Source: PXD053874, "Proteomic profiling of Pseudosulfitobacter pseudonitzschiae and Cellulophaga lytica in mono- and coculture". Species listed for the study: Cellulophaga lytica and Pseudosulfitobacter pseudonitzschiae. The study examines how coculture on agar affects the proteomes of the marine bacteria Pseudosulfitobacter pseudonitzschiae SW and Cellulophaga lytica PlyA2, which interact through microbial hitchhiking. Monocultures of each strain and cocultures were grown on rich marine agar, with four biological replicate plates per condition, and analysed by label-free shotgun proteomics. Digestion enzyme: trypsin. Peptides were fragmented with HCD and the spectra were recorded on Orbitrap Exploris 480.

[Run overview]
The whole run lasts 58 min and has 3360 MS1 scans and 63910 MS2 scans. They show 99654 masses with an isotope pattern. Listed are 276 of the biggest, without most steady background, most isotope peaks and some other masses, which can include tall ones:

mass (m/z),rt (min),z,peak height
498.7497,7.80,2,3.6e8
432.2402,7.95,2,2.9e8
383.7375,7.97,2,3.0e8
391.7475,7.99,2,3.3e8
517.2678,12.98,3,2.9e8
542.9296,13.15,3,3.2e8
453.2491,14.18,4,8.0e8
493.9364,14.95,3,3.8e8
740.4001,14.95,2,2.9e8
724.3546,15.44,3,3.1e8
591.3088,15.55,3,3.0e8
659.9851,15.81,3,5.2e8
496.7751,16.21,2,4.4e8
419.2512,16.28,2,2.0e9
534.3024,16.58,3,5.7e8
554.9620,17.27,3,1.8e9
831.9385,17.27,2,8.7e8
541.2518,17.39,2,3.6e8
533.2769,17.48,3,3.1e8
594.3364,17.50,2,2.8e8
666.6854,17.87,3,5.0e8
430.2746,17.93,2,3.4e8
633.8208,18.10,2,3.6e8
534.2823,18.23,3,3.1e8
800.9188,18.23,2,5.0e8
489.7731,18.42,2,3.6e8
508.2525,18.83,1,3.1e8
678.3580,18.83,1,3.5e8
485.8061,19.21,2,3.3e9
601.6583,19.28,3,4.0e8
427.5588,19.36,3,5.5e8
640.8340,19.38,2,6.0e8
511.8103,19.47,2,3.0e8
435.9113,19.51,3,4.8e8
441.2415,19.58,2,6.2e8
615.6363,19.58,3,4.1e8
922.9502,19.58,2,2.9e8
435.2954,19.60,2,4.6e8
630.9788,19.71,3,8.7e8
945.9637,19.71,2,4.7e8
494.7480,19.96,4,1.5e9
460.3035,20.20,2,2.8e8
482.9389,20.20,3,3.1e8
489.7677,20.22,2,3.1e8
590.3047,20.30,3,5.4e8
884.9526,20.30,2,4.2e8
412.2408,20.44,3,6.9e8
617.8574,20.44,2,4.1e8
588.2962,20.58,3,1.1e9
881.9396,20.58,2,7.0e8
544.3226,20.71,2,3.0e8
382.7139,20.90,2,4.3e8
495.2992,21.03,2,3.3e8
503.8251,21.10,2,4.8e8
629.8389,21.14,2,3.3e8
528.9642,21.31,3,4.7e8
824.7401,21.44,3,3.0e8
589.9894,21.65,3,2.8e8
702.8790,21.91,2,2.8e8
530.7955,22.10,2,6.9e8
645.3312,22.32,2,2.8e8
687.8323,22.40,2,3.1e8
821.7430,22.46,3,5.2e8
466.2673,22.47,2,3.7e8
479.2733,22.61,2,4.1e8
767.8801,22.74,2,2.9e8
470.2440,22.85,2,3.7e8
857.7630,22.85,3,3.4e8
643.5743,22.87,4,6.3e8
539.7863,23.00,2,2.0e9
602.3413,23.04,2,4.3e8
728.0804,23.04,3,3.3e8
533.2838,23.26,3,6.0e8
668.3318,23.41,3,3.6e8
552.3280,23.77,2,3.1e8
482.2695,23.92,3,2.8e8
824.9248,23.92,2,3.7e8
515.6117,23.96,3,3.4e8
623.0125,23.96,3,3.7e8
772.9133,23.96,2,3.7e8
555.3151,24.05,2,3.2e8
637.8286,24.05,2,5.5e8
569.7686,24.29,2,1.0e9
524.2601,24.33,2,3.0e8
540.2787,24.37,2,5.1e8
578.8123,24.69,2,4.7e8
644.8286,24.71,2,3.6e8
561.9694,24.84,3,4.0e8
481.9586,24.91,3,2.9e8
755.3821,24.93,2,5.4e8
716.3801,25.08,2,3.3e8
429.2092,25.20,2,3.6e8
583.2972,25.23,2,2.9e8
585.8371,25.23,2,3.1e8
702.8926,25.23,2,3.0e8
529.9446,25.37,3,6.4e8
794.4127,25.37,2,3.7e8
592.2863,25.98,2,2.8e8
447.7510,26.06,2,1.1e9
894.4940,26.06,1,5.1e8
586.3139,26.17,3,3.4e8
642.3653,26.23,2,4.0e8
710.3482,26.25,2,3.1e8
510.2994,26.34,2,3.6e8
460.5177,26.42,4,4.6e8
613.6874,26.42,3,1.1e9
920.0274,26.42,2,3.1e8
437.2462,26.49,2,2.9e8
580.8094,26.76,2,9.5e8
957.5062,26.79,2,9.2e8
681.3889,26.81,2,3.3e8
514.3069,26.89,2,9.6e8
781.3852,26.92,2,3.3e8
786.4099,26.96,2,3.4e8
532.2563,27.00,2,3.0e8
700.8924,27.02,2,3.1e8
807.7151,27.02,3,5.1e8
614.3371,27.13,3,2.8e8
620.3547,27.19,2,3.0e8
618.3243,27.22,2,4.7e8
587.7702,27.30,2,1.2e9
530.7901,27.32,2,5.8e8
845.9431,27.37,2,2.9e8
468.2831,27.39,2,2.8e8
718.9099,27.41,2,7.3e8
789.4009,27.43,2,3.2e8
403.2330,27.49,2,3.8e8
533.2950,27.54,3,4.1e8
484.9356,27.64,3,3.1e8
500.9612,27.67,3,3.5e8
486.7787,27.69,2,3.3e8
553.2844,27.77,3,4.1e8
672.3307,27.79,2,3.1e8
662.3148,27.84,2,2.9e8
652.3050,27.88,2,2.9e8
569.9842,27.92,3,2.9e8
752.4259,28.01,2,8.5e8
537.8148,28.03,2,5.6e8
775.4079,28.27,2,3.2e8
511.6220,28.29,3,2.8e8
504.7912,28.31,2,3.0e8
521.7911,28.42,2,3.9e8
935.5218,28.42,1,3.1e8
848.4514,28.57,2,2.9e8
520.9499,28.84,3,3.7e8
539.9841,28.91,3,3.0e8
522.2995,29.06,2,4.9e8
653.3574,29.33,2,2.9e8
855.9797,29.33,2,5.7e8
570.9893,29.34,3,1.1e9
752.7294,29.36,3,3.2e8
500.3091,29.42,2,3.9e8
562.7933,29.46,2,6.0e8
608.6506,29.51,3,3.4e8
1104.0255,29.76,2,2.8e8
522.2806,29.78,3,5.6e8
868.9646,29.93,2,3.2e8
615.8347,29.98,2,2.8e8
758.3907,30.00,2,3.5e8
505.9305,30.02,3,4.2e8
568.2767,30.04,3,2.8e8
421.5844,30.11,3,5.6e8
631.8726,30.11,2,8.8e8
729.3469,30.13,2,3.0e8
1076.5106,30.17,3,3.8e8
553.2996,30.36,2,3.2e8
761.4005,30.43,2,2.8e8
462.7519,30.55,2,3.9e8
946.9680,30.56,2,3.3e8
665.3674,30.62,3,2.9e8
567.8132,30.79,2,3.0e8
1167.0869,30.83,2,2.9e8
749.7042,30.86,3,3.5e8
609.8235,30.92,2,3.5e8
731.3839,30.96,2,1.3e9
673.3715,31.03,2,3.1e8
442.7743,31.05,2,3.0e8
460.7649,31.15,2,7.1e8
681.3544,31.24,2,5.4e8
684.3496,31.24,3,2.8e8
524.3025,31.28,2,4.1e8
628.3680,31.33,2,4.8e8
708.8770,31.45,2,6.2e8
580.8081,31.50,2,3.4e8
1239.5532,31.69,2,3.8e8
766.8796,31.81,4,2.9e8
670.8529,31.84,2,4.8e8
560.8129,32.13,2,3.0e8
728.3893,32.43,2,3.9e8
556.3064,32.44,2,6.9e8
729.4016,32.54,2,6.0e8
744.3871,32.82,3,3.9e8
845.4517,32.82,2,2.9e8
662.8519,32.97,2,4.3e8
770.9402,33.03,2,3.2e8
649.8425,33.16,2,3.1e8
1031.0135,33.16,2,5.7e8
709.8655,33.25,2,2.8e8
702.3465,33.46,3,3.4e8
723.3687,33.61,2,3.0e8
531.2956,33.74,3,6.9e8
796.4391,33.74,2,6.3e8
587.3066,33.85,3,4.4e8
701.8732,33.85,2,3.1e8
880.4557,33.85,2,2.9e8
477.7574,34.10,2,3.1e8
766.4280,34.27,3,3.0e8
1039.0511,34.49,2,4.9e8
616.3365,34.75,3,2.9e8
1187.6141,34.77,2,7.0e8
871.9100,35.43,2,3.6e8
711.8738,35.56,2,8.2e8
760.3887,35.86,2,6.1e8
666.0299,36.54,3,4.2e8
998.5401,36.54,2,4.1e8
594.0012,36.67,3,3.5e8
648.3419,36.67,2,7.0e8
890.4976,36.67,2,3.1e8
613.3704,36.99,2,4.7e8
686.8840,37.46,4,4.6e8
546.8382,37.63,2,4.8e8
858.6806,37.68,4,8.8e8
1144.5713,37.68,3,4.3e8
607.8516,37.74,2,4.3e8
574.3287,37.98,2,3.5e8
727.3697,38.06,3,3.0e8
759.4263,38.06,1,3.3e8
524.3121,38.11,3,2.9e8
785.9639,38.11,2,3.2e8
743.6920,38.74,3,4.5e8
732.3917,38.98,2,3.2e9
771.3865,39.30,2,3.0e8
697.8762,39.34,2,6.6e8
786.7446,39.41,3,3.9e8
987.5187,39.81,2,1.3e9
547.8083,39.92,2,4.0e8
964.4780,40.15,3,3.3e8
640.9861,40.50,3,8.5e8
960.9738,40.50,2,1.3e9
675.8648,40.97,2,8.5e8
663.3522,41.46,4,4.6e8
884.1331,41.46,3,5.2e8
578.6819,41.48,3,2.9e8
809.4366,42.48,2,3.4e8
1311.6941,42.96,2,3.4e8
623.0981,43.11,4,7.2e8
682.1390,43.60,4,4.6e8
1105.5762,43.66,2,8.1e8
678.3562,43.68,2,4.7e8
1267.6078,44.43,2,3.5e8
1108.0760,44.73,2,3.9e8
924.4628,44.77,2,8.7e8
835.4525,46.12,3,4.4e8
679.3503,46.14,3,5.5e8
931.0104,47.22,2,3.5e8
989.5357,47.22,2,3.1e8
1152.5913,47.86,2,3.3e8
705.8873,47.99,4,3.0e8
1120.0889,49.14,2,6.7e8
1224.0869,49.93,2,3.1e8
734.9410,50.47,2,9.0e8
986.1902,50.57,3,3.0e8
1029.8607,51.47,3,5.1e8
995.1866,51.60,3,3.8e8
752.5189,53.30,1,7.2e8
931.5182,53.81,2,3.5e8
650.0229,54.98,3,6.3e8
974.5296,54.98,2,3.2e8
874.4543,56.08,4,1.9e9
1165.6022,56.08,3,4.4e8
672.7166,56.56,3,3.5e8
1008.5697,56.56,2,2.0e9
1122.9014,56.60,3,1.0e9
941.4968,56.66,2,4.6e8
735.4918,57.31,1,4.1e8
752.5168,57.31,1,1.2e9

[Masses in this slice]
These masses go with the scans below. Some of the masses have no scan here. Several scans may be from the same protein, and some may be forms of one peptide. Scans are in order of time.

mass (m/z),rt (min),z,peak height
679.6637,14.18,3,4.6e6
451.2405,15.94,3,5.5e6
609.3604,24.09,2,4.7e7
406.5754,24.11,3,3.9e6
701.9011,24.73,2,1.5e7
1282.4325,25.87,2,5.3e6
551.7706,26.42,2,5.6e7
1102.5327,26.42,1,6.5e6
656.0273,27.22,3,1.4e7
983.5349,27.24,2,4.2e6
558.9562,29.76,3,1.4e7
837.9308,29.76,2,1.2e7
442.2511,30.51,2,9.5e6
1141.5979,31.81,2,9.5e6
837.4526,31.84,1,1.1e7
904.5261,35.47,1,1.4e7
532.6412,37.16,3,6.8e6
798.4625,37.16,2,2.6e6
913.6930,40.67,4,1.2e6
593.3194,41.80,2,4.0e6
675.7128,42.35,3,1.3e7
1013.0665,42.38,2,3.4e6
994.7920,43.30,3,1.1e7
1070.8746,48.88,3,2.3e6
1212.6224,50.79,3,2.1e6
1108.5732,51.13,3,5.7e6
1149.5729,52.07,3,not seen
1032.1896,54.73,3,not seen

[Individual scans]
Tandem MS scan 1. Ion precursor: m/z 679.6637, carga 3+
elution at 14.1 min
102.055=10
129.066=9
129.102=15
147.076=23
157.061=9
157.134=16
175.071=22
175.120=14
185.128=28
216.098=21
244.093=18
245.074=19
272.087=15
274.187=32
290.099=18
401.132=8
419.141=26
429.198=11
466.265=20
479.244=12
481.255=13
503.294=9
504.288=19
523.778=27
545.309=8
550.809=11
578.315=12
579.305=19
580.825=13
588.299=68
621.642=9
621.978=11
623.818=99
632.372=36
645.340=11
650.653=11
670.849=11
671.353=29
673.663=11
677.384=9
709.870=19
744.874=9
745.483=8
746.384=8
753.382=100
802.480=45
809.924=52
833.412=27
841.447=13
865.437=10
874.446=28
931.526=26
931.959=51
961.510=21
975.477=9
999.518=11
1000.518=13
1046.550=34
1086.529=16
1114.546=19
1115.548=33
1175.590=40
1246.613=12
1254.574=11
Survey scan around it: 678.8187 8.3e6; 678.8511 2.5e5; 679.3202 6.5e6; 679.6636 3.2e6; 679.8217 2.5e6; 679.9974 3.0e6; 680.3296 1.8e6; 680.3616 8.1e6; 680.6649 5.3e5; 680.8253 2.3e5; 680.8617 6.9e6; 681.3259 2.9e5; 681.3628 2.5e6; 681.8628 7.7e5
Peptide: SSDELSEEAKKSNESLQR, 0.99
From: GHMP kinase (Celly_0838, F0RCY3)
Peak identities: y13 2+ = 753.38; y14 2+ = 809.92; y16 2+ = 931.96; y15 2+ = 874.45; y7 = 833.41; b4 = 419.14; a2 = 147.08; b2 = 175.07; y8 = 961.51; y12 2+ = 709.87; b3 = 290.10; b3-H2O = 272.09; y1 = 175.12; y10 2+ = 580.83; y8 2+ = 481.26; y17 3+ = 650.65; y11 2+ = 645.34; y16 3+ 13C = 621.98; precursor-H2O 3+ = 673.66; y15-H2O 2+ = 865.44; Imm-E = 102.06; y13-NH3 2+ = 744.87; y17 2+ = 975.48; b2-H2O = 157.06; y16 3+ = 621.64; y4 = 503.29; y6 = 746.38; y9 2+ = 545.31; b4-H2O = 401.13
Probable second peptide in the scan: IAEDEGIKTEVR (2+, m/z 680.36): b2 = 185.13; y2 = 274.19; b4 = 429.20; y5 = 632.37; y7 = 802.48; y8 = 931.53; y9 = 1046.55; b10 = 1086.53; y10 = 1175.59

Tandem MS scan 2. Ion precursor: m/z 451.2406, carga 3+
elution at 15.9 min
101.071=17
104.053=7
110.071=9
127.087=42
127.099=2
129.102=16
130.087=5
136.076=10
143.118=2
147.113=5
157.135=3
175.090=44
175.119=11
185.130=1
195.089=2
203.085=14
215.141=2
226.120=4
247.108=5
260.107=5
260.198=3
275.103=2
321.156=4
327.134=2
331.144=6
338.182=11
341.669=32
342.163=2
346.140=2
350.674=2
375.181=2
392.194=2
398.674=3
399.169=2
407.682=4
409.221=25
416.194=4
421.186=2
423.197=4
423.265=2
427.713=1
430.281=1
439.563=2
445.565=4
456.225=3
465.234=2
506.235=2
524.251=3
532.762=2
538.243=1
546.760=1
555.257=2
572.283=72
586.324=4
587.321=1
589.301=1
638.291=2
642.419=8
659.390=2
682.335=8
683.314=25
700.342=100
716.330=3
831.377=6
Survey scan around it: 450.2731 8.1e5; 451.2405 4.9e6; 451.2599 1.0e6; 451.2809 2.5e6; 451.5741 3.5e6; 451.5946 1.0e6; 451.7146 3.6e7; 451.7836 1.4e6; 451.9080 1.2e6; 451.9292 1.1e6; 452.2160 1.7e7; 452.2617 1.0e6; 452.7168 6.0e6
Peptide: HGIDTNKYYLK, 0.90
From: GHMP kinase (Celly_0838, F0RCY3)
Peak identities: y1-H2O = 129.10; Imm-Y = 136.08; Imm-H = 110.07; y1-NH3 = 130.09; y1 = 147.11; b4 = 423.20; y4 = 586.32; precursor-NH3 3+ = 445.57; b8-H2O 2+ = 456.23; y2 = 260.20; b5 = 524.25; b2 = 195.09; b5-H2O = 506.24; b8 2+ = 465.23; y3 = 423.27; b6 = 638.29; b7-NH3 2+ = 375.18; b9-NH3 2+ = 538.24; b9 2+ = 546.76
Probable second peptide in the scan: AMQYAYR (2+, m/z 451.71): y1 = 175.12; b2 = 203.09; b3 = 331.14; y2 = 338.18; y3 = 409.22; y4 = 572.28; y5 = 700.34

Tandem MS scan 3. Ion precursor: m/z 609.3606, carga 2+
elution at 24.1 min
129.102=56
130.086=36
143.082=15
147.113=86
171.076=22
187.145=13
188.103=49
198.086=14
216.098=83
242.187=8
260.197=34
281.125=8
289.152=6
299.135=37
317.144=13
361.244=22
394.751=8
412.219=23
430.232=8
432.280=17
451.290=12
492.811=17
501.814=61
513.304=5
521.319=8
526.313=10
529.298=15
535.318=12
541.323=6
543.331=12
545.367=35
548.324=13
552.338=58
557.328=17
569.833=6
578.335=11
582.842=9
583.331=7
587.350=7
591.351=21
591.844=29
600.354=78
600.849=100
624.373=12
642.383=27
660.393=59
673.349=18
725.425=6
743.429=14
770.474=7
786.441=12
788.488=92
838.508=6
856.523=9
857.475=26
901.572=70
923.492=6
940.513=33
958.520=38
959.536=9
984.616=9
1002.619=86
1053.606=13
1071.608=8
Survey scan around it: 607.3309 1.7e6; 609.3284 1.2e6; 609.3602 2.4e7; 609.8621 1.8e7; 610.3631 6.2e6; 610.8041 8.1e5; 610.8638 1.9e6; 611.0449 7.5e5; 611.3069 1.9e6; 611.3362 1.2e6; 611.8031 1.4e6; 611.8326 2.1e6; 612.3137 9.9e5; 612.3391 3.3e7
Peptide: NTTLKDLATIK, 0.99
From: Beta-galactosidase (Celly_0405, F0RIB4)
Peak identities: precursor-NH3 2+ = 600.85; y7 = 788.49; y9 = 1002.62; y1 = 147.11; b2 = 216.10; precursor-H2O 2+ = 600.35; y8 = 901.57; y9 2+ = 501.81; y6 = 660.39; y10 2+ = 552.34; y1-H2O = 129.10; a2 = 188.10; b9 = 958.52; b3-H2O = 299.14; y1-NH3 = 130.09; y5 = 545.37; y2 = 260.20; b9-H2O = 940.51; y6-H2O = 642.38; b8 = 857.48; b4-H2O = 412.22; y3 = 361.24; b6 = 673.35; y9-H2O 2+ = 492.81; y4 = 432.28; b2-H2O = 198.09; b3 = 317.14; y10-H2O 2+ = 543.33; b7 = 786.44; y8 2+ = 451.29; y9-H2O = 984.62; b10 = 1071.61; b4 = 430.23; y2-H2O = 242.19; y7 2+ = 394.75; y7-H2O = 770.47; a3 = 289.15

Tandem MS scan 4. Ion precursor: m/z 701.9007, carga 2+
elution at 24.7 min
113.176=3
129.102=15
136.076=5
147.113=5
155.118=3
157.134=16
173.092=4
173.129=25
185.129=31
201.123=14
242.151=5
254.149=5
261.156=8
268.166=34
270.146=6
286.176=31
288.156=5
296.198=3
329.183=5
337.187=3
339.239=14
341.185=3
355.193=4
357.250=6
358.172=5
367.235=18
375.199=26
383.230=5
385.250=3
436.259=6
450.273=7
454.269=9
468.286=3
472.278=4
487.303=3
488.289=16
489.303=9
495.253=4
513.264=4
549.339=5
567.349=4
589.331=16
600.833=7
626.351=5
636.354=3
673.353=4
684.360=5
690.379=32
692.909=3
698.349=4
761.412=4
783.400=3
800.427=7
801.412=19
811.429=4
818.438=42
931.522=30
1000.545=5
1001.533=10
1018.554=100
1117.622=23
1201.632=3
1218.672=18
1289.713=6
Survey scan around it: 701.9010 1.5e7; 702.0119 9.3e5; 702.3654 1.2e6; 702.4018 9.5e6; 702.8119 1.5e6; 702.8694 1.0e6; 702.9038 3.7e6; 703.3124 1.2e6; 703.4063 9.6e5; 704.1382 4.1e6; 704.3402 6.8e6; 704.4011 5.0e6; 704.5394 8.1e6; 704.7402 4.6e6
Peptide: LATVSIQTTINNK, 0.99
From: Beta-galactosidase (Celly_0405, F0RIB4)
Peak identities: y9 = 1018.55; y7 = 818.44; b3-H2O = 268.17; y6 = 690.38; b2 = 185.13; b3 = 286.18; y8 = 931.52; y3 = 375.20; TV-CO internal = 173.13; y10 = 1117.62; y7-NH3 = 801.41; b4-H2O = 367.24; y11 = 1218.67; y4 = 488.29; a2 = 157.13; y5 = 589.33; y1-H2O = 129.10; TV internal = 201.12; y9-NH3 = 1001.53; b5-H2O = 454.27; y2 = 261.16; y7-H2O = 800.43; y11-H2O 2+ = 600.83; y12 = 1289.71; a4 = 357.25; TVS-H2O internal = 270.15; y3-NH3 = 358.17; y9-H2O = 1000.55; y1 = 147.11; IQ internal = 242.15; SIQ internal = 329.18; TVS internal = 288.16; b5 = 472.28; AT internal = 173.09; b6-H2O = 567.35; y6-NH3 = 673.35; y12-H2O 2+ = 636.35; b4 = 385.25

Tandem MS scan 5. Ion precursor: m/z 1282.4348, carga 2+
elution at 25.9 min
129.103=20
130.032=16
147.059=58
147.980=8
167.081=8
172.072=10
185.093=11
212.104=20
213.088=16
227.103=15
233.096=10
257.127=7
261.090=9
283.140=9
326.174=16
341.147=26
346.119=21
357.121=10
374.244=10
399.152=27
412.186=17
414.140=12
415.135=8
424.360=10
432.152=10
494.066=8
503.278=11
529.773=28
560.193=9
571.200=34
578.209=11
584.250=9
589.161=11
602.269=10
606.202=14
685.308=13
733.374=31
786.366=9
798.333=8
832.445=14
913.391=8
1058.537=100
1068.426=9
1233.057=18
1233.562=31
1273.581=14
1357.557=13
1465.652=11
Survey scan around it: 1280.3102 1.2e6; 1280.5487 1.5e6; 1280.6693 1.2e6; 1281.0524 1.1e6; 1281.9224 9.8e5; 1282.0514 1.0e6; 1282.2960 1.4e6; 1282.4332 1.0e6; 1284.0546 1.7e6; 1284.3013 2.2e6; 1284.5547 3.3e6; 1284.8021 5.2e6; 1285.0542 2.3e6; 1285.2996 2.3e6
Peptide: unassigned

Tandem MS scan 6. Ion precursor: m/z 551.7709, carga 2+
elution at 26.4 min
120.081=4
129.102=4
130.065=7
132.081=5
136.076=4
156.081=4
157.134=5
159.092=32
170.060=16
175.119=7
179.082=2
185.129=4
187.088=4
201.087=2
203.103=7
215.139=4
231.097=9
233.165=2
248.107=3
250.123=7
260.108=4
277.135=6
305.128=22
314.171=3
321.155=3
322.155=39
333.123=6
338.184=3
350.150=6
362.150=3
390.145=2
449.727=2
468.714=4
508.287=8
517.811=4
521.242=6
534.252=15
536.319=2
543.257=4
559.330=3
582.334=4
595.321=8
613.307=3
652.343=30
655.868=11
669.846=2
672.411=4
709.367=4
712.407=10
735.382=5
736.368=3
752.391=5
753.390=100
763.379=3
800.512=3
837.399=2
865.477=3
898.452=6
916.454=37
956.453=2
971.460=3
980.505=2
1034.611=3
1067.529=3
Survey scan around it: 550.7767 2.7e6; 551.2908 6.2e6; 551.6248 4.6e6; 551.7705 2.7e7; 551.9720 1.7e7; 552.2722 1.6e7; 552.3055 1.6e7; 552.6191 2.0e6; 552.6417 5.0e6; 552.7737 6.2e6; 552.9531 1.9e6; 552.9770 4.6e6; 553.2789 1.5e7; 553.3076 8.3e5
Peptide: WYTGSGIYR, 0.99
From: Beta-galactosidase (Celly_0405, F0RIB4)
Peak identities: y7 = 753.39; a2 = 322.16; y8 = 916.45; Imm-W = 159.09; y6 = 652.34; y5 = 595.32; y4 = 508.29; y1 = 175.12; b2 = 350.15; y8-H2O = 898.45; y7-H2O = 735.38; Imm-Y = 136.08; precursor-NH3 2+ = 543.26; y2-NH3 = 321.16; y2 = 338.18; y7-NH3 = 736.37; y8-H2O 2+ = 449.73

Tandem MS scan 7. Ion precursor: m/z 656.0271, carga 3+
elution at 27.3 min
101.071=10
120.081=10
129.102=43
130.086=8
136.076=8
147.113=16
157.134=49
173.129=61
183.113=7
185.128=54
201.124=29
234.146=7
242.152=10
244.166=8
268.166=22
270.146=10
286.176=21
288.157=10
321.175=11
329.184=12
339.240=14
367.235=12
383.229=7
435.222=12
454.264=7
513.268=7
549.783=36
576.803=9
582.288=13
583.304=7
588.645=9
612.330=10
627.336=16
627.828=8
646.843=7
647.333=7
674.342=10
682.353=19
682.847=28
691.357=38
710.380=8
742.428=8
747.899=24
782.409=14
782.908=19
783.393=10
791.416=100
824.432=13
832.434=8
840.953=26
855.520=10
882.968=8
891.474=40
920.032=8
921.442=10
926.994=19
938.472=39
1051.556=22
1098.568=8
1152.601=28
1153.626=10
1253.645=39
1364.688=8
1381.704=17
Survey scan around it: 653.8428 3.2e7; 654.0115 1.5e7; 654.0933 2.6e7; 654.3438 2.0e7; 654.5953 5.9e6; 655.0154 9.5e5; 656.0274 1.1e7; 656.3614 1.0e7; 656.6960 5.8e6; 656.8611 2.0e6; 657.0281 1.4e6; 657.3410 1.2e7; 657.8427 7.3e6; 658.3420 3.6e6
Compared with scan 4, the neutral mass is about 563.27 Da heavier. Shared peaks include scan 4's b2, b3 and y1. Moved by the same mass: scan 4's y2 to 824.43 (y7 here), y3 to 938.47 (y8 here), y4 to 1051.56 (y9 here), y5 to 1152.60 (y10 here), y6 to 1253.65 (y11 here).
Peptide: LATVSIQTTINNKFNSSK, 0.99
From: Beta-galactosidase (Celly_0405, F0RIB4)
Peak identities: y14 2+ = 791.42; TV-CO internal = 173.13; b2 = 185.13; a2 = 157.13; y1-H2O = 129.10; y16 2+ = 891.47; y11 = 1253.65; y8 = 938.47; y12 2+ = 691.36; TV internal = 201.12; y10 = 1152.60; y12-NH3 2+ = 682.85; y15 2+ = 840.95; y13 2+ = 747.90; b3-H2O = 268.17; y9 = 1051.56; b3 = 286.18; y17 2+ = 926.99; y12-H2O 2+ = 682.35; y14-NH3 2+ = 782.91; y12 = 1381.70; y11 2+ = 627.34; y1 = 147.11; y14-H2O 2+ = 782.41; y5 = 582.29; y7 = 824.43; y4 = 435.22; SIQ internal = 329.18; b4-H2O = 367.24; y3 = 321.18; Imm-Q = 101.07; TVS internal = 288.16; y8-NH3 = 921.44; Imm-F = 120.08; IQ internal = 242.15; TVS-H2O internal = 270.15; y10 2+ = 576.80; y12-NH3 = 1364.69; y6 = 710.38; y1-NH3 = 130.09; y15-NH3 2+ = 832.43; y16-NH3 2+ = 882.97; TV-H2O internal = 183.11; b5-H2O = 454.26; y2 = 234.15

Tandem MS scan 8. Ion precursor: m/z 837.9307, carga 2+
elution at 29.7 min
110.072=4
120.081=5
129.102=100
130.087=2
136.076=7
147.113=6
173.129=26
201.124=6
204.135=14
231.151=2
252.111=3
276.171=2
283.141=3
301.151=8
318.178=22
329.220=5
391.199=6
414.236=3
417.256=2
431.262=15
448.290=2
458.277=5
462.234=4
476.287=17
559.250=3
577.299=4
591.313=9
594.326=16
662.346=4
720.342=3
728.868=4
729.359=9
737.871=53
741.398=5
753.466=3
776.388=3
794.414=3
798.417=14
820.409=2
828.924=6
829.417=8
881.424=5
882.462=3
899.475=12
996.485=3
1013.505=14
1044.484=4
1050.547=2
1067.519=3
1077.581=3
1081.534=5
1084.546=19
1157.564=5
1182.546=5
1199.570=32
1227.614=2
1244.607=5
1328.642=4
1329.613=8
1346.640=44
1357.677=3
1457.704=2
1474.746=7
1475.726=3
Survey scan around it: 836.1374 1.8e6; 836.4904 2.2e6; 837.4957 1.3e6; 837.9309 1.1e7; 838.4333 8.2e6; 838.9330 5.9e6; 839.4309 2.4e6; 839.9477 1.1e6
Peptide: SIKFDANTGFYLNGK, 0.99
From: Beta-galactosidase (Celly_0405, F0RIB4)
Peak identities: y1-H2O = 129.10; y13 2+ = 737.87; y12 = 1346.64; y11 = 1199.57; a2 = 173.13; y3 = 318.18; y10 = 1084.55; b4 = 476.29; y5 = 594.33; y4 = 431.26; y9 = 1013.51; y7 = 798.42; y2 = 204.14; y13-NH3 2+ = 729.36; b5 = 591.31; y12-NH3 = 1329.61; precursor-NH3 2+ = 829.42; y3-NH3 = 301.15; y13 = 1474.75; Imm-Y = 136.08; y1 = 147.11; precursor-H2O 2+ = 828.92; y7-NH3 2+ = 391.20; b2 = 201.12; Imm-F = 120.08; b10 = 1081.53; y6 = 741.40; b3 = 329.22; b4-H2O = 458.28; y11-NH3 = 1182.55; b11 = 1244.61; KFDA internal = 462.23; y5-NH3 = 577.30; y13-H2O 2+ = 728.87; b6 = 662.35; y12-H2O = 1328.64; y4-NH3 = 414.24; y9-NH3 = 996.49; b12 = 1357.68; y14 2+ = 794.41; b7 = 776.39; y10-NH3 = 1067.52; a4 = 448.29; KF internal = 276.17; y1-NH3 = 130.09; y13-NH3 = 1457.70

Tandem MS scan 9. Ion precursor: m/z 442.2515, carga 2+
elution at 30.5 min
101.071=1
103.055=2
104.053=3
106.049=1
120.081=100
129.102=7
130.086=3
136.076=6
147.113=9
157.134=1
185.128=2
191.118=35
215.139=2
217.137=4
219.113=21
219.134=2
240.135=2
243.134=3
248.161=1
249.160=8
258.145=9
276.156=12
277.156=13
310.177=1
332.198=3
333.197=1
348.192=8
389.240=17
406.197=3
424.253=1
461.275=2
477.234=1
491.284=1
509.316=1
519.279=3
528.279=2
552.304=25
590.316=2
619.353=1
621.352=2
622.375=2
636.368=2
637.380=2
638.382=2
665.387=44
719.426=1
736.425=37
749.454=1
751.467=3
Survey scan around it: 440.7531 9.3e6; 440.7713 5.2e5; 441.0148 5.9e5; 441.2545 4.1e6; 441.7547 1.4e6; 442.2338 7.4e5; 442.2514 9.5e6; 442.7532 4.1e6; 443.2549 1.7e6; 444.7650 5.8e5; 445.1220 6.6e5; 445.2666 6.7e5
Peptide: FALYLEK, 0.99
From: GHMP kinase (Celly_0838, F0RCY3)
Peak identities: Imm-F = 120.08; y5 = 665.39; y6 = 736.43; a2 = 191.12; y4 = 552.30; b2 = 219.11; y3 = 389.24; LY internal = 277.16; y2 = 276.16; y2-H2O = 258.15; y1 = 147.11; ALY internal = 348.19; LY-CO internal = 249.16; y1-H2O = 129.10; Imm-Y = 136.08; y1-NH3 = 130.09; YLE internal = 406.20; LE internal = 243.13; b3 = 332.20; LYLE internal = 519.28; AL internal = 185.13; LE-CO internal = 215.14; ALYL internal = 461.28; AL-CO internal = 157.13; y5 2+ = 333.20

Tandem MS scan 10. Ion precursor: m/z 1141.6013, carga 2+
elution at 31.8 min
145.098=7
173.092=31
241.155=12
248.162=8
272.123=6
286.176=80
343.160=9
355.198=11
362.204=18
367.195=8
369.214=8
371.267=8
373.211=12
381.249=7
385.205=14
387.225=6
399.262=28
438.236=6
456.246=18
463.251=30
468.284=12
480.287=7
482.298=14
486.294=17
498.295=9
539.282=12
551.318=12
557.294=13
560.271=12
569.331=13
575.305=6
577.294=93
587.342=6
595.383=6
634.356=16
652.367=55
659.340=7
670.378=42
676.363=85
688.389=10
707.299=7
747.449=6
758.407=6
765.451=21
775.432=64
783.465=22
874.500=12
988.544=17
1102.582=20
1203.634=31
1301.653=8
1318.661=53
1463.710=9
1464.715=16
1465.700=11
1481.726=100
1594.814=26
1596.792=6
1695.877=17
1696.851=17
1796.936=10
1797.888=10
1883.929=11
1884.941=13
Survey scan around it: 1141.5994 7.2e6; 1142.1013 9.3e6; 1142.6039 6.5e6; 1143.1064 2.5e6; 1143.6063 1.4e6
Peptide: TAILSTTIYDTNNVVVNTNTK, 0.99
From: Beta-galactosidase (Celly_0405, F0RIB4)
Peak identities: y13 = 1481.73; y5 = 577.29; y6 = 676.36; b3 = 286.18; y7 = 775.43; y12 = 1318.66; b7-H2O = 670.38; b2 = 173.09; y11 = 1203.63; y4 = 463.25; b4 = 399.26; y14 = 1594.81; b8-H2O = 783.47; y10 = 1102.58; y3 = 362.20; b5 = 486.29; y9 = 988.54; y17 13C = 1884.94; b6-H2O = 569.33; b5-H2O = 468.28; y8 = 874.50; y5-NH3 = 560.27; y17 = 1883.93; b7 = 688.39; y13-H2O = 1463.71; a4 = 371.27; y2 = 248.16; y6-NH3 = 659.34; a2 = 145.10; b4-H2O = 381.25; y7-NH3 = 758.41; b6 = 587.34

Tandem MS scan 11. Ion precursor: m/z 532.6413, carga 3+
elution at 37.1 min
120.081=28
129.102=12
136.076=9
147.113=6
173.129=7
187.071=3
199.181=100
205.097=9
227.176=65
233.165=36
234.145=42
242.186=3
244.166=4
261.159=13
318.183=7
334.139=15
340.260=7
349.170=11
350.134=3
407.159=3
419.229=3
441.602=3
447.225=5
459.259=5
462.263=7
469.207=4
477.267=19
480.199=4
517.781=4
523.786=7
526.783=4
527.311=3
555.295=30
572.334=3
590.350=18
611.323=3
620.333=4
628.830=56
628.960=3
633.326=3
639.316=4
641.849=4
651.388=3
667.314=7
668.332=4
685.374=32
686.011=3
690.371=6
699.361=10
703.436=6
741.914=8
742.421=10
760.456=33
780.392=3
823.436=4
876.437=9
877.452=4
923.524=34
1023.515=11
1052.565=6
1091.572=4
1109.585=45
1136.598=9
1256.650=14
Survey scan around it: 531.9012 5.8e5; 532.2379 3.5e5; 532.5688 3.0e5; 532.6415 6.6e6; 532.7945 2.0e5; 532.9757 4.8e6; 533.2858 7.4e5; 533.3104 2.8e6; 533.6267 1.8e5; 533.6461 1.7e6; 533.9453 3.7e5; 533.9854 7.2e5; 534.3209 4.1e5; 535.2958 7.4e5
Peptide: ILLFGEYGIIKDSK, 0.99
From: GHMP kinase (Celly_0838, F0RCY3)
Peak identities: a2 = 199.18; b2 = 227.18; y11 2+ = 628.83; y10 = 1109.59; y2 = 234.15; LF-CO internal = 233.17; y8 = 923.52; y7 = 760.46; y12 2+ = 685.37; y10 2+ = 555.30; Imm-F = 120.08; y4 = 477.27; y5 = 590.35; FGE internal = 334.14; y11 = 1256.65; LF internal = 261.16; y1-H2O = 129.10; y3 = 349.17; y13 2+ 13C = 742.42; Imm-Y = 136.08; FG internal = 205.10; y13 2+ = 741.91; y8 2+ = 462.26; LFG internal = 318.18; b3 = 340.26; y6 = 703.44; y9 = 1052.57; y1 = 147.11; LFGE internal = 447.23; y4-H2O = 459.26; y9 2+ = 526.78; y9-H2O 2+ = 517.78; y10-H2O = 1091.57; GEY internal = 350.13; GE internal = 187.07; IK internal = 242.19; GEYG internal = 407.16

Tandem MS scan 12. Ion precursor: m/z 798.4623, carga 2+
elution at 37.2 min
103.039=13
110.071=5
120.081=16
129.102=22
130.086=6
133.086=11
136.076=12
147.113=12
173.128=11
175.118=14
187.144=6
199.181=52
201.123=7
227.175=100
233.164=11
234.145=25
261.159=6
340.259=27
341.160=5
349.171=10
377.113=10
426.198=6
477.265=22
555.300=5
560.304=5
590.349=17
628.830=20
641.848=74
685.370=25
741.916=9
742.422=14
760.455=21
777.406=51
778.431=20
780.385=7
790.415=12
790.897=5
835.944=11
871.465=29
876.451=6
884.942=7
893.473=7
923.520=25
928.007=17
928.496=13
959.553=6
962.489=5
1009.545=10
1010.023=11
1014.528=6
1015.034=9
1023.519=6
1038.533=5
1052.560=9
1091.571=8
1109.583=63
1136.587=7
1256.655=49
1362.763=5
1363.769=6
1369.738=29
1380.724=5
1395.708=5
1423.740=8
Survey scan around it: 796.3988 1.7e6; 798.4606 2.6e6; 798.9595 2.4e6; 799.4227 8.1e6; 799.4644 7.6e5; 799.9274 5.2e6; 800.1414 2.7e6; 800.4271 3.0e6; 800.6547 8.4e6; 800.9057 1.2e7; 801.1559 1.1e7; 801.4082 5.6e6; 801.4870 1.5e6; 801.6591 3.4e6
Same neutral mass as scan 11, at another charge and at about the same time. Shared peaks include that scan's y8, y9, y10, y10 2+, y11, y11 2+, y12 2+ and y13 2+.
Peptide: ILLFGEYGIIKDSK, 0.90
From: GHMP kinase (Celly_0838, F0RCY3)
Peak identities: b2 = 227.18; y10 = 1109.58; a2 = 199.18; y11 = 1256.66; y12 = 1369.74; b3 = 340.26; y12 2+ = 685.37; y2 = 234.15; y8 = 923.52; y1-H2O = 129.10; y4 = 477.27; y7 = 760.46; y11 2+ = 628.83; y5 = 590.35; Imm-F = 120.08; y13 2+ 13C = 742.42; y1 = 147.11; Imm-Y = 136.08; LF-CO internal = 233.16; y3 = 349.17; y13 2+ = 741.92; y9 = 1052.56; y10-H2O = 1091.57; b8 = 893.47; y1-NH3 = 130.09; LF internal = 261.16; b12 13C = 1363.77; b12 = 1362.76; y10 2+ = 555.30

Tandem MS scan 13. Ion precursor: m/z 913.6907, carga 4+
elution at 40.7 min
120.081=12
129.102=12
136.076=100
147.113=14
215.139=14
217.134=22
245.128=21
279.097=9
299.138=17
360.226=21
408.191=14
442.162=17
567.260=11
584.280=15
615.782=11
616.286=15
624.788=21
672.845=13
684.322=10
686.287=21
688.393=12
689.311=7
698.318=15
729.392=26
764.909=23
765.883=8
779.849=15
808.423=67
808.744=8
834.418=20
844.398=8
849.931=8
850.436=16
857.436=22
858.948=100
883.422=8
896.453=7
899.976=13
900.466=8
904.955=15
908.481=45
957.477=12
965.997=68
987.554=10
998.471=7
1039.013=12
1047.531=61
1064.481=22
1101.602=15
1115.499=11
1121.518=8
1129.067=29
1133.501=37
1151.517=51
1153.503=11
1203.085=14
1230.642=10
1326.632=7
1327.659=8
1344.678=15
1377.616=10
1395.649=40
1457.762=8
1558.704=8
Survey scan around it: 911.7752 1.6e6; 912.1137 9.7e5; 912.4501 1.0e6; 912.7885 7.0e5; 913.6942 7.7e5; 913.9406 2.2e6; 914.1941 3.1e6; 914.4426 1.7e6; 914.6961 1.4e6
Peptide: ELGFHPYGYSPFYYDVTSALNENGNKNTINVK, 0.99
From: Beta-galactosidase (Celly_0405, F0RIB4)
Peak identities: Imm-Y = 136.08; y16 2+ = 858.95; y18 2+ = 966.00; y15 2+ = 808.42; y19 2+ = 1047.53; b10 = 1151.52; y17 2+ = 908.48; b12 = 1395.65; b10-H2O = 1133.50; y20 2+ = 1129.07; y13 2+ = 729.39; y14 2+ = 764.91; PF-CO internal = 217.13; b9 = 1064.48; y3 = 360.23; b11 2+ = 624.79; PF internal = 245.13; y22 3+ = 834.42; YYD internal = 442.16; y16-NH3 2+ = 850.44; y10 = 1101.60; b11-H2O 2+ 13C = 616.29; y12 = 1344.68; b13 2+ = 779.85; b12 2+ = 698.32; b5 = 584.28; PFY internal = 408.19; y1 = 147.11; a2 = 215.14; y12 2+ = 672.85; y17-NH3 2+ = 899.98; y19-NH3 2+ = 1039.01; y1-H2O = 129.10; y6 = 688.39; Imm-F = 120.08; y18-NH3 2+ = 957.48; b11-H2O 2+ = 615.78; b10-H2O 2+ = 567.26; y9 = 987.55; b12-H2O = 1377.62; y11 = 1230.64; YD internal = 279.10; y16-H2O 2+ = 849.93; y12-NH3 = 1327.66; b8-H2O = 883.42; y13 = 1457.76; b13 = 1558.70; b7 = 844.40; b12-H2O 2+ = 689.31

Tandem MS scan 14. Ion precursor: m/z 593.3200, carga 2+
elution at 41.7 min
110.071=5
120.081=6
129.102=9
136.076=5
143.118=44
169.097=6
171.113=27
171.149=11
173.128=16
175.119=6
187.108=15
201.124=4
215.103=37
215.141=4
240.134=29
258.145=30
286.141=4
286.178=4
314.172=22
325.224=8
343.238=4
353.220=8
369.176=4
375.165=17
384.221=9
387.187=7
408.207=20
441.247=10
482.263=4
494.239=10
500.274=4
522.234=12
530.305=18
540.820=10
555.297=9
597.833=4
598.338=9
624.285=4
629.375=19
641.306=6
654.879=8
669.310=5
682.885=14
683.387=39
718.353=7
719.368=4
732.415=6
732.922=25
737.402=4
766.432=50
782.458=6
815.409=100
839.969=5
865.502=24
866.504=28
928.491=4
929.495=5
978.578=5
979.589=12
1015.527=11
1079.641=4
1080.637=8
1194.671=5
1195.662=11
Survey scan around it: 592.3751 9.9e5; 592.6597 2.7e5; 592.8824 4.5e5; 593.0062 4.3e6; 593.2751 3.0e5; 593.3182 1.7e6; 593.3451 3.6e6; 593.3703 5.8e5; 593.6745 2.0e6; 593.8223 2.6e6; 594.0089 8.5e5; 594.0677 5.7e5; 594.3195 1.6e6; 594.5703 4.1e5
Peptide: GLSIPYNFFK, 0.99
From: GHMP kinase (Celly_0838, F0RCY3)
Peak identities: y6 = 815.41; a2 = 143.12; b3 = 258.15; b3-H2O = 240.13; b2 = 171.11; y6 2+ = 408.21; PYN internal = 375.17; PYNF internal = 522.23; y8 = 1015.53; y3 = 441.25; y1-H2O = 129.10; y4 = 555.30; b4-H2O = 353.22; y5 = 718.35; Imm-F = 120.08; Imm-Y = 136.08; y7 = 928.49

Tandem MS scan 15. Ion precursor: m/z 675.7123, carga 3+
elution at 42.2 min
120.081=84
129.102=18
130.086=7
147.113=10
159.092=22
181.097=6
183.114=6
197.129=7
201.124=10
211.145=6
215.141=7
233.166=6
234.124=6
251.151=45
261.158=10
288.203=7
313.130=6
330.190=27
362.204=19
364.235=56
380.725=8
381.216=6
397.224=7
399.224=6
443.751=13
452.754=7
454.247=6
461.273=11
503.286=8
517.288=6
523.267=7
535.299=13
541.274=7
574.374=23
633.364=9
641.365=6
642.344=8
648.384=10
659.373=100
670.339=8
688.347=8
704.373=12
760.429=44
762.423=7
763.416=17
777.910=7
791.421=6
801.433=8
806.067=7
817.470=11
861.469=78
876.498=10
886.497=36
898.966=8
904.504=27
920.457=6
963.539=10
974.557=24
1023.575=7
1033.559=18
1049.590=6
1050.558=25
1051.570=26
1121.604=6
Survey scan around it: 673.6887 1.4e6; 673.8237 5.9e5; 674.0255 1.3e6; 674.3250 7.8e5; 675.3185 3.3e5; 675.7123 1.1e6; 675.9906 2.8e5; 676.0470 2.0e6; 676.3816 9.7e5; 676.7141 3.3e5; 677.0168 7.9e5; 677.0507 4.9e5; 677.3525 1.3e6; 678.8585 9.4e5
Peptide: LHIPIWGSFITTPTVTNK, 0.99
From: Beta-galactosidase (Celly_0405, F0RIB4)
Peak identities: y6 = 659.37; Imm-F = 120.08; y8 = 861.47; b3 = 364.24; b2 = 251.15; y7 = 760.43; b8-H2O = 886.50; b8 = 904.50; y6 2+ = 330.19; b9 = 1051.57; y9 = 974.56; b5 = 574.37; Imm-W = 159.09; y3 = 362.20; y1-H2O = 129.10; b9-H2O = 1033.56; b8-H2O 2+ = 443.75; b7 = 817.47; y4 = 461.27; y2 = 261.16; y1 = 147.11; TV internal = 201.12; b11 2+ = 633.36; b6 2+ = 380.73; y6-NH3 = 642.34; PIWGSF internal = 688.35; IT internal = 215.14; a9 = 1023.58; b8 2+ = 452.75; PIWGS internal = 541.27; y1-NH3 = 130.09; IT-H2O internal = 197.13; PIW internal = 397.22; TPTV internal = 399.22; b9-H2O 2+ = 517.29; y6-H2O = 641.37; PIWG internal = 454.25; IP internal = 211.15; TV-H2O internal = 183.11; y10 = 1121.60

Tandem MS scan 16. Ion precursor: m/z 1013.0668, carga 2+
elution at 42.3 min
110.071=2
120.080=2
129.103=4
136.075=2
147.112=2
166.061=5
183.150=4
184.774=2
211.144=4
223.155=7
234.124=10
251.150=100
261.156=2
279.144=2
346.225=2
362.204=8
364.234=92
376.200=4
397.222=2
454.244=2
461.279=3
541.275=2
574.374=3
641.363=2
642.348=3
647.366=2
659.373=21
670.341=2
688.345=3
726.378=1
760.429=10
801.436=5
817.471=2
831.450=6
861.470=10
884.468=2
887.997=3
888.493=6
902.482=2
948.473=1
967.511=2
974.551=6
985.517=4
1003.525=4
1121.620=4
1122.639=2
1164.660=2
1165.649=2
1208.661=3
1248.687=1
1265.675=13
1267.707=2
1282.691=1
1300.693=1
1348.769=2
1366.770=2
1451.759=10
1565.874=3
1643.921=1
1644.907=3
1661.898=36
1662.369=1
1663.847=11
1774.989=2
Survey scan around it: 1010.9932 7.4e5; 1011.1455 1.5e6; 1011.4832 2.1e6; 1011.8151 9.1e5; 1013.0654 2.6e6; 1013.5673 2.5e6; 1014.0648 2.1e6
Same neutral mass as scan 15, at another charge and at about the same time. The peaks in common include scan 15's y1, y2, y3, y6, y7, y8, y9 and y10.
Peptide: LHIPIWGSFITTPTVTNK, 0.99
From: Beta-galactosidase (Celly_0405, F0RIB4)
Peak identities: b2 = 251.15; b3 = 364.23; y15 = 1661.90; y6 = 659.37; y12 = 1265.68; y7 = 760.43; y8 = 861.47; y13 = 1451.76; y3 = 362.20; a2 = 223.16; y16 2+ 13C = 888.49; y15 2+ = 831.45; y9 = 974.55; y1-H2O = 129.10; IP internal = 211.14; IP-CO internal = 183.15; y10 = 1121.62; y16 2+ = 888.00; b5 = 574.37; PIWGSF internal = 688.35; y6-NH3 = 642.35; y11 = 1208.66; b4 = 461.28; y16 = 1774.99; y2 = 261.16; b3-H2O = 346.23; PIWG internal = 454.24; Imm-F = 120.08; y1 = 147.11; y6-H2O = 641.36; b10 = 1164.66; PIW internal = 397.22; b7 = 817.47; b12 = 1366.77; Imm-H = 110.07; PIWGS internal = 541.28; y13 2+ = 726.38

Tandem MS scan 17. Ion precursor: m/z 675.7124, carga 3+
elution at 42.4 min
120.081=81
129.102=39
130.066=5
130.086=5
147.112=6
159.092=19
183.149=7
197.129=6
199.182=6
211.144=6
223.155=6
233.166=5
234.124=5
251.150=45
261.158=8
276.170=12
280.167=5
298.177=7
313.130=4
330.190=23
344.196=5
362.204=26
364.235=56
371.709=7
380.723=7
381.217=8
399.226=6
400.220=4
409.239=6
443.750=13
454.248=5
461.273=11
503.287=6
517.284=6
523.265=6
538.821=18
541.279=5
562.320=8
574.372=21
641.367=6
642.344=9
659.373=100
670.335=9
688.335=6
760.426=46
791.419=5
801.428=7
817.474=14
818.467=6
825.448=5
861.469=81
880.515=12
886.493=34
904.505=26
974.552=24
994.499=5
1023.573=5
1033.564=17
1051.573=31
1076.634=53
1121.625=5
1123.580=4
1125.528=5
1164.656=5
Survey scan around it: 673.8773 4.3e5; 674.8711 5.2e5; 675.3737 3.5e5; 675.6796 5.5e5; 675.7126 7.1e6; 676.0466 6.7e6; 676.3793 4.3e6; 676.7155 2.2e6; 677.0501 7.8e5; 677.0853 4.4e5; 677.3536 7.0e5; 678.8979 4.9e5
Same precursor as scan 15 and at about the same time. Recurring here: that scan's y3, y4, y6, y6 2+, y7, y8, y9 and y10.
Peptide: LHIPIWGSFITTPTVTNK, 0.99
From: Beta-galactosidase (Celly_0405, F0RIB4)
Peak identities: y6 = 659.37; Imm-F = 120.08; y8 = 861.47; b3 = 364.24; y7 = 760.43; b2 = 251.15; y1-H2O = 129.10; b8-H2O = 886.49; b9 = 1051.57; b8 = 904.51; y3 = 362.20; y9 = 974.55; y6 2+ = 330.19; b5 = 574.37; Imm-W = 159.09; b9-H2O = 1033.56; b7 = 817.47; b8-H2O 2+ = 443.75; y4 = 461.27; y6-NH3 = 642.34; y2 = 261.16; y5 = 562.32; IP-CO internal = 183.15; y7-H2O 2+ = 371.71; PTV internal = 298.18; b7 2+ = 409.24; b9-H2O 2+ = 517.28; TPTV internal = 399.23; y1 = 147.11; a2 = 223.16; IP internal = 211.14; y6-H2O = 641.37; b10 = 1164.66; y3-H2O = 344.20; y1-NH3 = 130.09; PIWGS internal = 541.28; PTV-H2O internal = 280.17; y10 = 1121.63; PIWG internal = 454.25; a9 = 1023.57

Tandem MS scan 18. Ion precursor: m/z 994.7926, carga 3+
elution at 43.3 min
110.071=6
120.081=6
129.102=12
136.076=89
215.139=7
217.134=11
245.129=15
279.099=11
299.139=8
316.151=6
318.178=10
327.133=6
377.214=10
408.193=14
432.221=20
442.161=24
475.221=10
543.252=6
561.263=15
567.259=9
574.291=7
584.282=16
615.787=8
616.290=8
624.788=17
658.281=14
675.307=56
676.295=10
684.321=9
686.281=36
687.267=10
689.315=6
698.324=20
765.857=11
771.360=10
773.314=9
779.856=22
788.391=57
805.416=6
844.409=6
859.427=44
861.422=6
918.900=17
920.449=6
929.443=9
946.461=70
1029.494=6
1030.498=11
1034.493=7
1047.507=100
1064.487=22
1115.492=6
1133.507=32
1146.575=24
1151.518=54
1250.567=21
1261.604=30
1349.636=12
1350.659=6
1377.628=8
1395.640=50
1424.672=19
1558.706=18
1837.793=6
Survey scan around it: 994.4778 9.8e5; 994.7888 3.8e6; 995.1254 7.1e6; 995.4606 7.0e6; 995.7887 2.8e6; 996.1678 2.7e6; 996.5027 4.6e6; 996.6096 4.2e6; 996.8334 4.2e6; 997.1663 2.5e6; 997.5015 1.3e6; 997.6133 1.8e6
Compared with scan 13, this peptide measures about 669.38 Da lighter. Recurring here: scan 13's b5, b9, b10, b11 2+, b12, b12 2+, b13 and b13 2+. Shifted by that mass: scan 13's y9 to 318.18 (y3 here), y10 to 432.22 (y4 here), y11 to 561.26 (y5 here), y12 to 675.31 (y6 here), y13 to 788.39 (y7 here).
Peptide: ELGFHPYGYSPFYYDVTSALNENGNK, 0.99
From: Beta-galactosidase (Celly_0405, F0RIB4)
Peak identities: y10 = 1047.51; Imm-Y = 136.08; y9 = 946.46; y7 = 788.39; y6 = 675.31; b10 = 1151.52; b12 = 1395.64; y8 = 859.43; PFYYD internal = 686.28; b10-H2O = 1133.51; y12 = 1261.60; YYD internal = 442.16; y11 = 1146.58; b13 2+ = 779.86; b9 = 1064.49; y4 = 432.22; b12 2+ = 698.32; y13 = 1424.67; b13 = 1558.71; b15 2+ = 918.90; b11 2+ = 624.79; b5 = 584.28; PF internal = 245.13; y5 = 561.26; PFY internal = 408.19; y6-NH3 = 658.28; y1-H2O = 129.10; YD internal = 279.10; PF-CO internal = 217.13; y3 = 318.18; y7-NH3 = 771.36; b10-H2O 2+ = 567.26; b11-H2O 2+ 13C = 616.29; b12-H2O = 1377.63; YY-CO internal = 299.14; b11-H2O 2+ = 615.79; a2 = 215.14; b12-H2O 2+ = 689.32; Imm-H = 110.07; y5-H2O = 543.25; y10-H2O = 1029.49; YY internal = 327.13; Imm-F = 120.08; DVT internal = 316.15

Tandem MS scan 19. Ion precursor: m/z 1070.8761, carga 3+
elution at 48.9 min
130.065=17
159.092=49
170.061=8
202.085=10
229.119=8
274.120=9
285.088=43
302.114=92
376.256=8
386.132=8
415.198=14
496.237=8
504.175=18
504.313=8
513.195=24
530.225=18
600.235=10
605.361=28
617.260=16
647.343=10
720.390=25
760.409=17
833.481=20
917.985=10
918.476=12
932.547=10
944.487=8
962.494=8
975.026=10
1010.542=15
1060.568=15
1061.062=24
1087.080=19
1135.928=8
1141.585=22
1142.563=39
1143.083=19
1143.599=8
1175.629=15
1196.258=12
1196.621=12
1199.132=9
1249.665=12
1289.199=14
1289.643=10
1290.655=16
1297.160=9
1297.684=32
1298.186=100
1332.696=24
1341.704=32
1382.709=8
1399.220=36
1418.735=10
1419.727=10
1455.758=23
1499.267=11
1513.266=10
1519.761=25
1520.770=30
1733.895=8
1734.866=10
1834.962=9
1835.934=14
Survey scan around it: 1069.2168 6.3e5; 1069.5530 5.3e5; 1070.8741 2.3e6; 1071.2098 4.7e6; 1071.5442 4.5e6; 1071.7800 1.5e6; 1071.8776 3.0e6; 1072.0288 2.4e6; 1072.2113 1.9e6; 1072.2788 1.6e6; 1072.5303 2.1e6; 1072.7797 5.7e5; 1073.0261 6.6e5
Peptide: WDIDSPTLYTAITTITQDNEVIDTQKTK, 0.99
From: Beta-galactosidase (Celly_0405, F0RIB4)
Peak identities: b2 = 302.11; Imm-W = 159.09; y23 2+ = 1297.68; y13 13C = 1520.77; y5 = 605.36; y13 = 1519.76; y6 = 720.39; y24-NH3 2+ = 1332.70; y19 2+ 13C = 1061.06; y7 = 833.48; b4 = 530.23; y11 = 1290.66; b5 = 617.26; y10 = 1175.63; y19 2+ = 1060.57; b3 = 415.20; y8 = 932.55; PTLYTA internal = 647.34; y16 2+ = 917.99; y16 = 1834.96; a2 = 274.12; y3 = 376.26; y15 = 1733.90; y4 = 504.31

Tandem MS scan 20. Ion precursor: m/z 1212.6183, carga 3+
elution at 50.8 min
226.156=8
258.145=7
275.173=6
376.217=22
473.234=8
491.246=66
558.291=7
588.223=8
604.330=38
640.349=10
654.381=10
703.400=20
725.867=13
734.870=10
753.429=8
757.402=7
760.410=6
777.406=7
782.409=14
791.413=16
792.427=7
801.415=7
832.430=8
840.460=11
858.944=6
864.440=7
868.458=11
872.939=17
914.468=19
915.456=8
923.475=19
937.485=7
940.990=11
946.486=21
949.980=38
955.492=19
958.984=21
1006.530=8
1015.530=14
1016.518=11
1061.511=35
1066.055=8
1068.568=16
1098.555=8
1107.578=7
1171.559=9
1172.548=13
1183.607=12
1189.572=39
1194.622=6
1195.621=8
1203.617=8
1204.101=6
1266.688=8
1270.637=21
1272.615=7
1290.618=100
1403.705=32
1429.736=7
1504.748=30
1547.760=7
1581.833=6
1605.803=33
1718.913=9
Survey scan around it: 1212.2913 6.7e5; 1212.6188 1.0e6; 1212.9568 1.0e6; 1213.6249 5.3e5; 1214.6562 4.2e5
Peptide: VTDPKLWDIDSPTLYTAITTITQDNEVIDTQK picked at isotope +1, 0.99
From: Beta-galactosidase (Celly_0405, F0RIB4)
Peak identities: y11 = 1290.62; y4 = 491.25; y10 = 1189.57; b17-H2O 2+ = 949.98; y5 = 604.33; y9 = 1061.51; y14 = 1605.80; y12 = 1403.71; y13 = 1504.75; y3 = 376.22; b17 2+ = 958.98; b11 = 1270.64; y8 = 946.49; y6 = 703.40; b8 = 955.49; b16-H2O 2+ = 914.47; b16 2+ = 923.48; b15 2+ = 872.94; b9 = 1068.57; b14 2+ = 791.41; b18 2+ = 1015.53; b14-H2O 2+ = 782.41; y10-NH3 = 1172.55; b13-H2O 2+ = 725.87; b10 = 1183.61; b7 = 840.46; b13 2+ = 734.87; PKLWD internal = 640.35; b6 = 654.38; y10-H2O = 1171.56; y7 = 832.43; b19 2+ = 1066.06; PK internal = 226.16; y4-H2O = 473.23; PKLWDI internal = 753.43; b18-H2O 2+ = 1006.53; b20-H2O 2+ = 1107.58; y27 2+ = 1547.76; y2-NH3 = 258.15; y11-H2O = 1272.62; b8-H2O = 937.49; b15-NH3 2+ = 864.44; b14 = 1581.83; y2 = 275.17

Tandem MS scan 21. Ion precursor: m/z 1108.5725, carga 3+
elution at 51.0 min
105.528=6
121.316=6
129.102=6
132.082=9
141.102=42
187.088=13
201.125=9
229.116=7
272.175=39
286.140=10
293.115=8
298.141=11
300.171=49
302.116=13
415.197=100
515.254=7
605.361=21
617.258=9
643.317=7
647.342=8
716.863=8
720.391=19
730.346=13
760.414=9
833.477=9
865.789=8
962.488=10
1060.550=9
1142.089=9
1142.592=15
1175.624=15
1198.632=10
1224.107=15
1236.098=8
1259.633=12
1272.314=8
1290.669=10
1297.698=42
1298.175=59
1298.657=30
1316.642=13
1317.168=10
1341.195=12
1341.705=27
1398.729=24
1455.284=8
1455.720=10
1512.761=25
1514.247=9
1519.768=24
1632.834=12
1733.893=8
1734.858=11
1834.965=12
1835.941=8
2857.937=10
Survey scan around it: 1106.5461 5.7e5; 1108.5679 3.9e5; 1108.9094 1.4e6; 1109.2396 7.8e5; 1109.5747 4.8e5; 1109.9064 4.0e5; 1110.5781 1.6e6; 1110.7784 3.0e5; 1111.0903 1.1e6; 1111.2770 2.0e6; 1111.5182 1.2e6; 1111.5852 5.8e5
Against scan 19, this peptide measures about 113.09 Da heavier. Recurring here: that scan's y7, y10, y11, y13, y15, y16, y19 2+ and y23 2+. Moved by the same mass: that scan's b2 to 415.20 (b3 here), b4 to 643.32 (b5 here), b5 to 730.35 (b6 here).
Peptide: LWDIDSPTLYTAITTITQDNEVIDTQKTK, 0.99
From: Beta-galactosidase (Celly_0405, F0RIB4)
Peak identities: b3 = 415.20; b2 = 300.17; y23 2+ = 1297.70; a2 = 272.18; y24 2+ 13C = 1341.71; y27 2+ = 1512.76; y13 = 1519.77; y25 2+ = 1398.73; y5 = 605.36; y6 = 720.39; y10 = 1175.62; y20 2+ 13C = 1142.59; WD internal = 302.12; b6 = 730.35; y16 = 1834.97; y24 2+ = 1341.20; y14 = 1632.83; y11 = 1290.67; y21 2+ = 1198.63; SPT internal = 286.14; y19 2+ = 1060.55; y20 2+ = 1142.09; y7 = 833.48; DI-CO internal = 201.13; y15 = 1733.89; PTLYTA internal = 647.34; b5 = 643.32; DI internal = 229.12; y1-H2O = 129.10

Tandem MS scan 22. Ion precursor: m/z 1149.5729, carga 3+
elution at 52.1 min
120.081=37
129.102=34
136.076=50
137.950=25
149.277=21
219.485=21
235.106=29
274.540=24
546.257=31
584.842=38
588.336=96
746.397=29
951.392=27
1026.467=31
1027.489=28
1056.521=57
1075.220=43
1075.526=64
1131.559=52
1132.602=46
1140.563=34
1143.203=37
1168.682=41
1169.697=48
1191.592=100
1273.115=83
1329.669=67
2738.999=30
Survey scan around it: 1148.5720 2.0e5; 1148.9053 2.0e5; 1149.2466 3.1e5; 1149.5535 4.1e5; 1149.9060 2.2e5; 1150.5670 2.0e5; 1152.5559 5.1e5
Peptide: not identified

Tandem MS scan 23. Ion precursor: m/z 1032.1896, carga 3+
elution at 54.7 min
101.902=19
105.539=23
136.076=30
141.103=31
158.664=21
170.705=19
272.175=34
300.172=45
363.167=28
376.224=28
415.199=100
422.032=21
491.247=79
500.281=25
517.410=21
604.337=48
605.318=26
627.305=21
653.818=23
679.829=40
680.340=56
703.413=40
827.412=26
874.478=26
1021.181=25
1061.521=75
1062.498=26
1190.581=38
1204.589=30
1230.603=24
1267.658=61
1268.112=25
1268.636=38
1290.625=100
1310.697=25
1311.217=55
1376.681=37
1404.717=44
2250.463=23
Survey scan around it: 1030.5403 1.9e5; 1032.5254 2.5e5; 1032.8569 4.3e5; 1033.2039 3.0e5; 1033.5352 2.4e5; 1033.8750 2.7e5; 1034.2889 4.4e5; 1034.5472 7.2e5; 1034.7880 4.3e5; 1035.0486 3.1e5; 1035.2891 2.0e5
Relative to scan 21, the neutral mass is about 229.15 Da lighter. Recurring here: that scan's b2 and b3. Moved by the same mass: scan 21's y6 to 491.25 (y4 here), y7 to 604.34 (y5 here), y11 to 1061.52 (y9 here), y13 to 1290.63 (y11 here).
Peptide: LWDIDSPTLYTAITTITQDNEVIDTQK, 0.90
From: Beta-galactosidase (Celly_0405, F0RIB4)
Peak identities: b3 = 415.20; y11 = 1290.63; y4 = 491.25; y9 = 1061.52; y5 = 604.34; b2 = 300.17; y6 = 703.41; b12 = 1376.68; a2 = 272.18; Imm-Y = 136.08; b10 = 1204.59; y3 = 376.22; b7 = 827.41

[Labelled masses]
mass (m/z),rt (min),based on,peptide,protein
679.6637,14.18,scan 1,SSDELSEEAKKSNESLQR,GHMP kinase (F0RCY3)
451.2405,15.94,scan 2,HGIDTNKYYLK,GHMP kinase (F0RCY3)
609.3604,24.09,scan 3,NTTLKDLATIK,Beta-galactosidase (F0RIB4)
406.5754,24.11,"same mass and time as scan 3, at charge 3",NTTLKDLATIK,Beta-galactosidase (F0RIB4)
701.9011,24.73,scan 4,LATVSIQTTINNK,Beta-galactosidase (F0RIB4)
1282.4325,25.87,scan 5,not assigned,-
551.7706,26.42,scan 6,WYTGSGIYR,Beta-galactosidase (F0RIB4)
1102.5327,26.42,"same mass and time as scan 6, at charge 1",WYTGSGIYR,Beta-galactosidase (F0RIB4)
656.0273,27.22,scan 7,LATVSIQTTINNKFNSSK,Beta-galactosidase (F0RIB4)
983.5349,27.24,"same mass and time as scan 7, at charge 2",LATVSIQTTINNKFNSSK,Beta-galactosidase (F0RIB4)
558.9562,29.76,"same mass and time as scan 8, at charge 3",SIKFDANTGFYLNGK,Beta-galactosidase (F0RIB4)
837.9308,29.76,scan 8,SIKFDANTGFYLNGK,Beta-galactosidase (F0RIB4)
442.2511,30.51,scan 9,FALYLEK,GHMP kinase (F0RCY3)
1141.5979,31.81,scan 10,TAILSTTIYDTNNVVVNTNTK,Beta-galactosidase (F0RIB4)
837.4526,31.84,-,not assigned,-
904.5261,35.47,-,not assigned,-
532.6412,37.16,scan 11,ILLFGEYGIIKDSK,GHMP kinase (F0RCY3)
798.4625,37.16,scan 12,ILLFGEYGIIKDSK,GHMP kinase (F0RCY3)
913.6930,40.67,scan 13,ELGFHPYGYSPFYYDVTSALNENGNKNTINVK,Beta-galactosidase (F0RIB4)
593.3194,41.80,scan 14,GLSIPYNFFK,GHMP kinase (F0RCY3)
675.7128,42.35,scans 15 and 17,LHIPIWGSFITTPTVTNK,Beta-galactosidase (F0RIB4)
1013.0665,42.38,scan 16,LHIPIWGSFITTPTVTNK,Beta-galactosidase (F0RIB4)
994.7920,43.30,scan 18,ELGFHPYGYSPFYYDVTSALNENGNK,Beta-galactosidase (F0RIB4)
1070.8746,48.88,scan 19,WDIDSPTLYTAITTITQDNEVIDTQKTK,Beta-galactosidase (F0RIB4)
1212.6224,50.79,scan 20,VTDPKLWDIDSPTLYTAITTITQDNEVIDTQK picked at isotope +1,Beta-galactosidase (F0RIB4)
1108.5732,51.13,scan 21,LWDIDSPTLYTAITTITQDNEVIDTQKTK,Beta-galactosidase (F0RIB4)
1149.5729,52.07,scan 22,not assigned,-
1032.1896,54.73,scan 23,LWDIDSPTLYTAITTITQDNEVIDTQK,Beta-galactosidase (F0RIB4)

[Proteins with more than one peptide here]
- Scans 1, 2, 9, 11, 12 and 14: 5 peptides of GHMP kinase (Celly_0838, F0RCY3). These scans cover residues 10-33, 38-62 and 266-276 of its 311 residues.
- Scans 3, 4, 6, 7, 8, 10, 13, 15, 16, 17, 18, 19, 20, 21 and 23: 13 peptides of Beta-galactosidase (Celly_0405, F0RIB4). These scans cover residues 117-148, 159-167, 177-233, 240-284 and 289-303 of its 843 residues.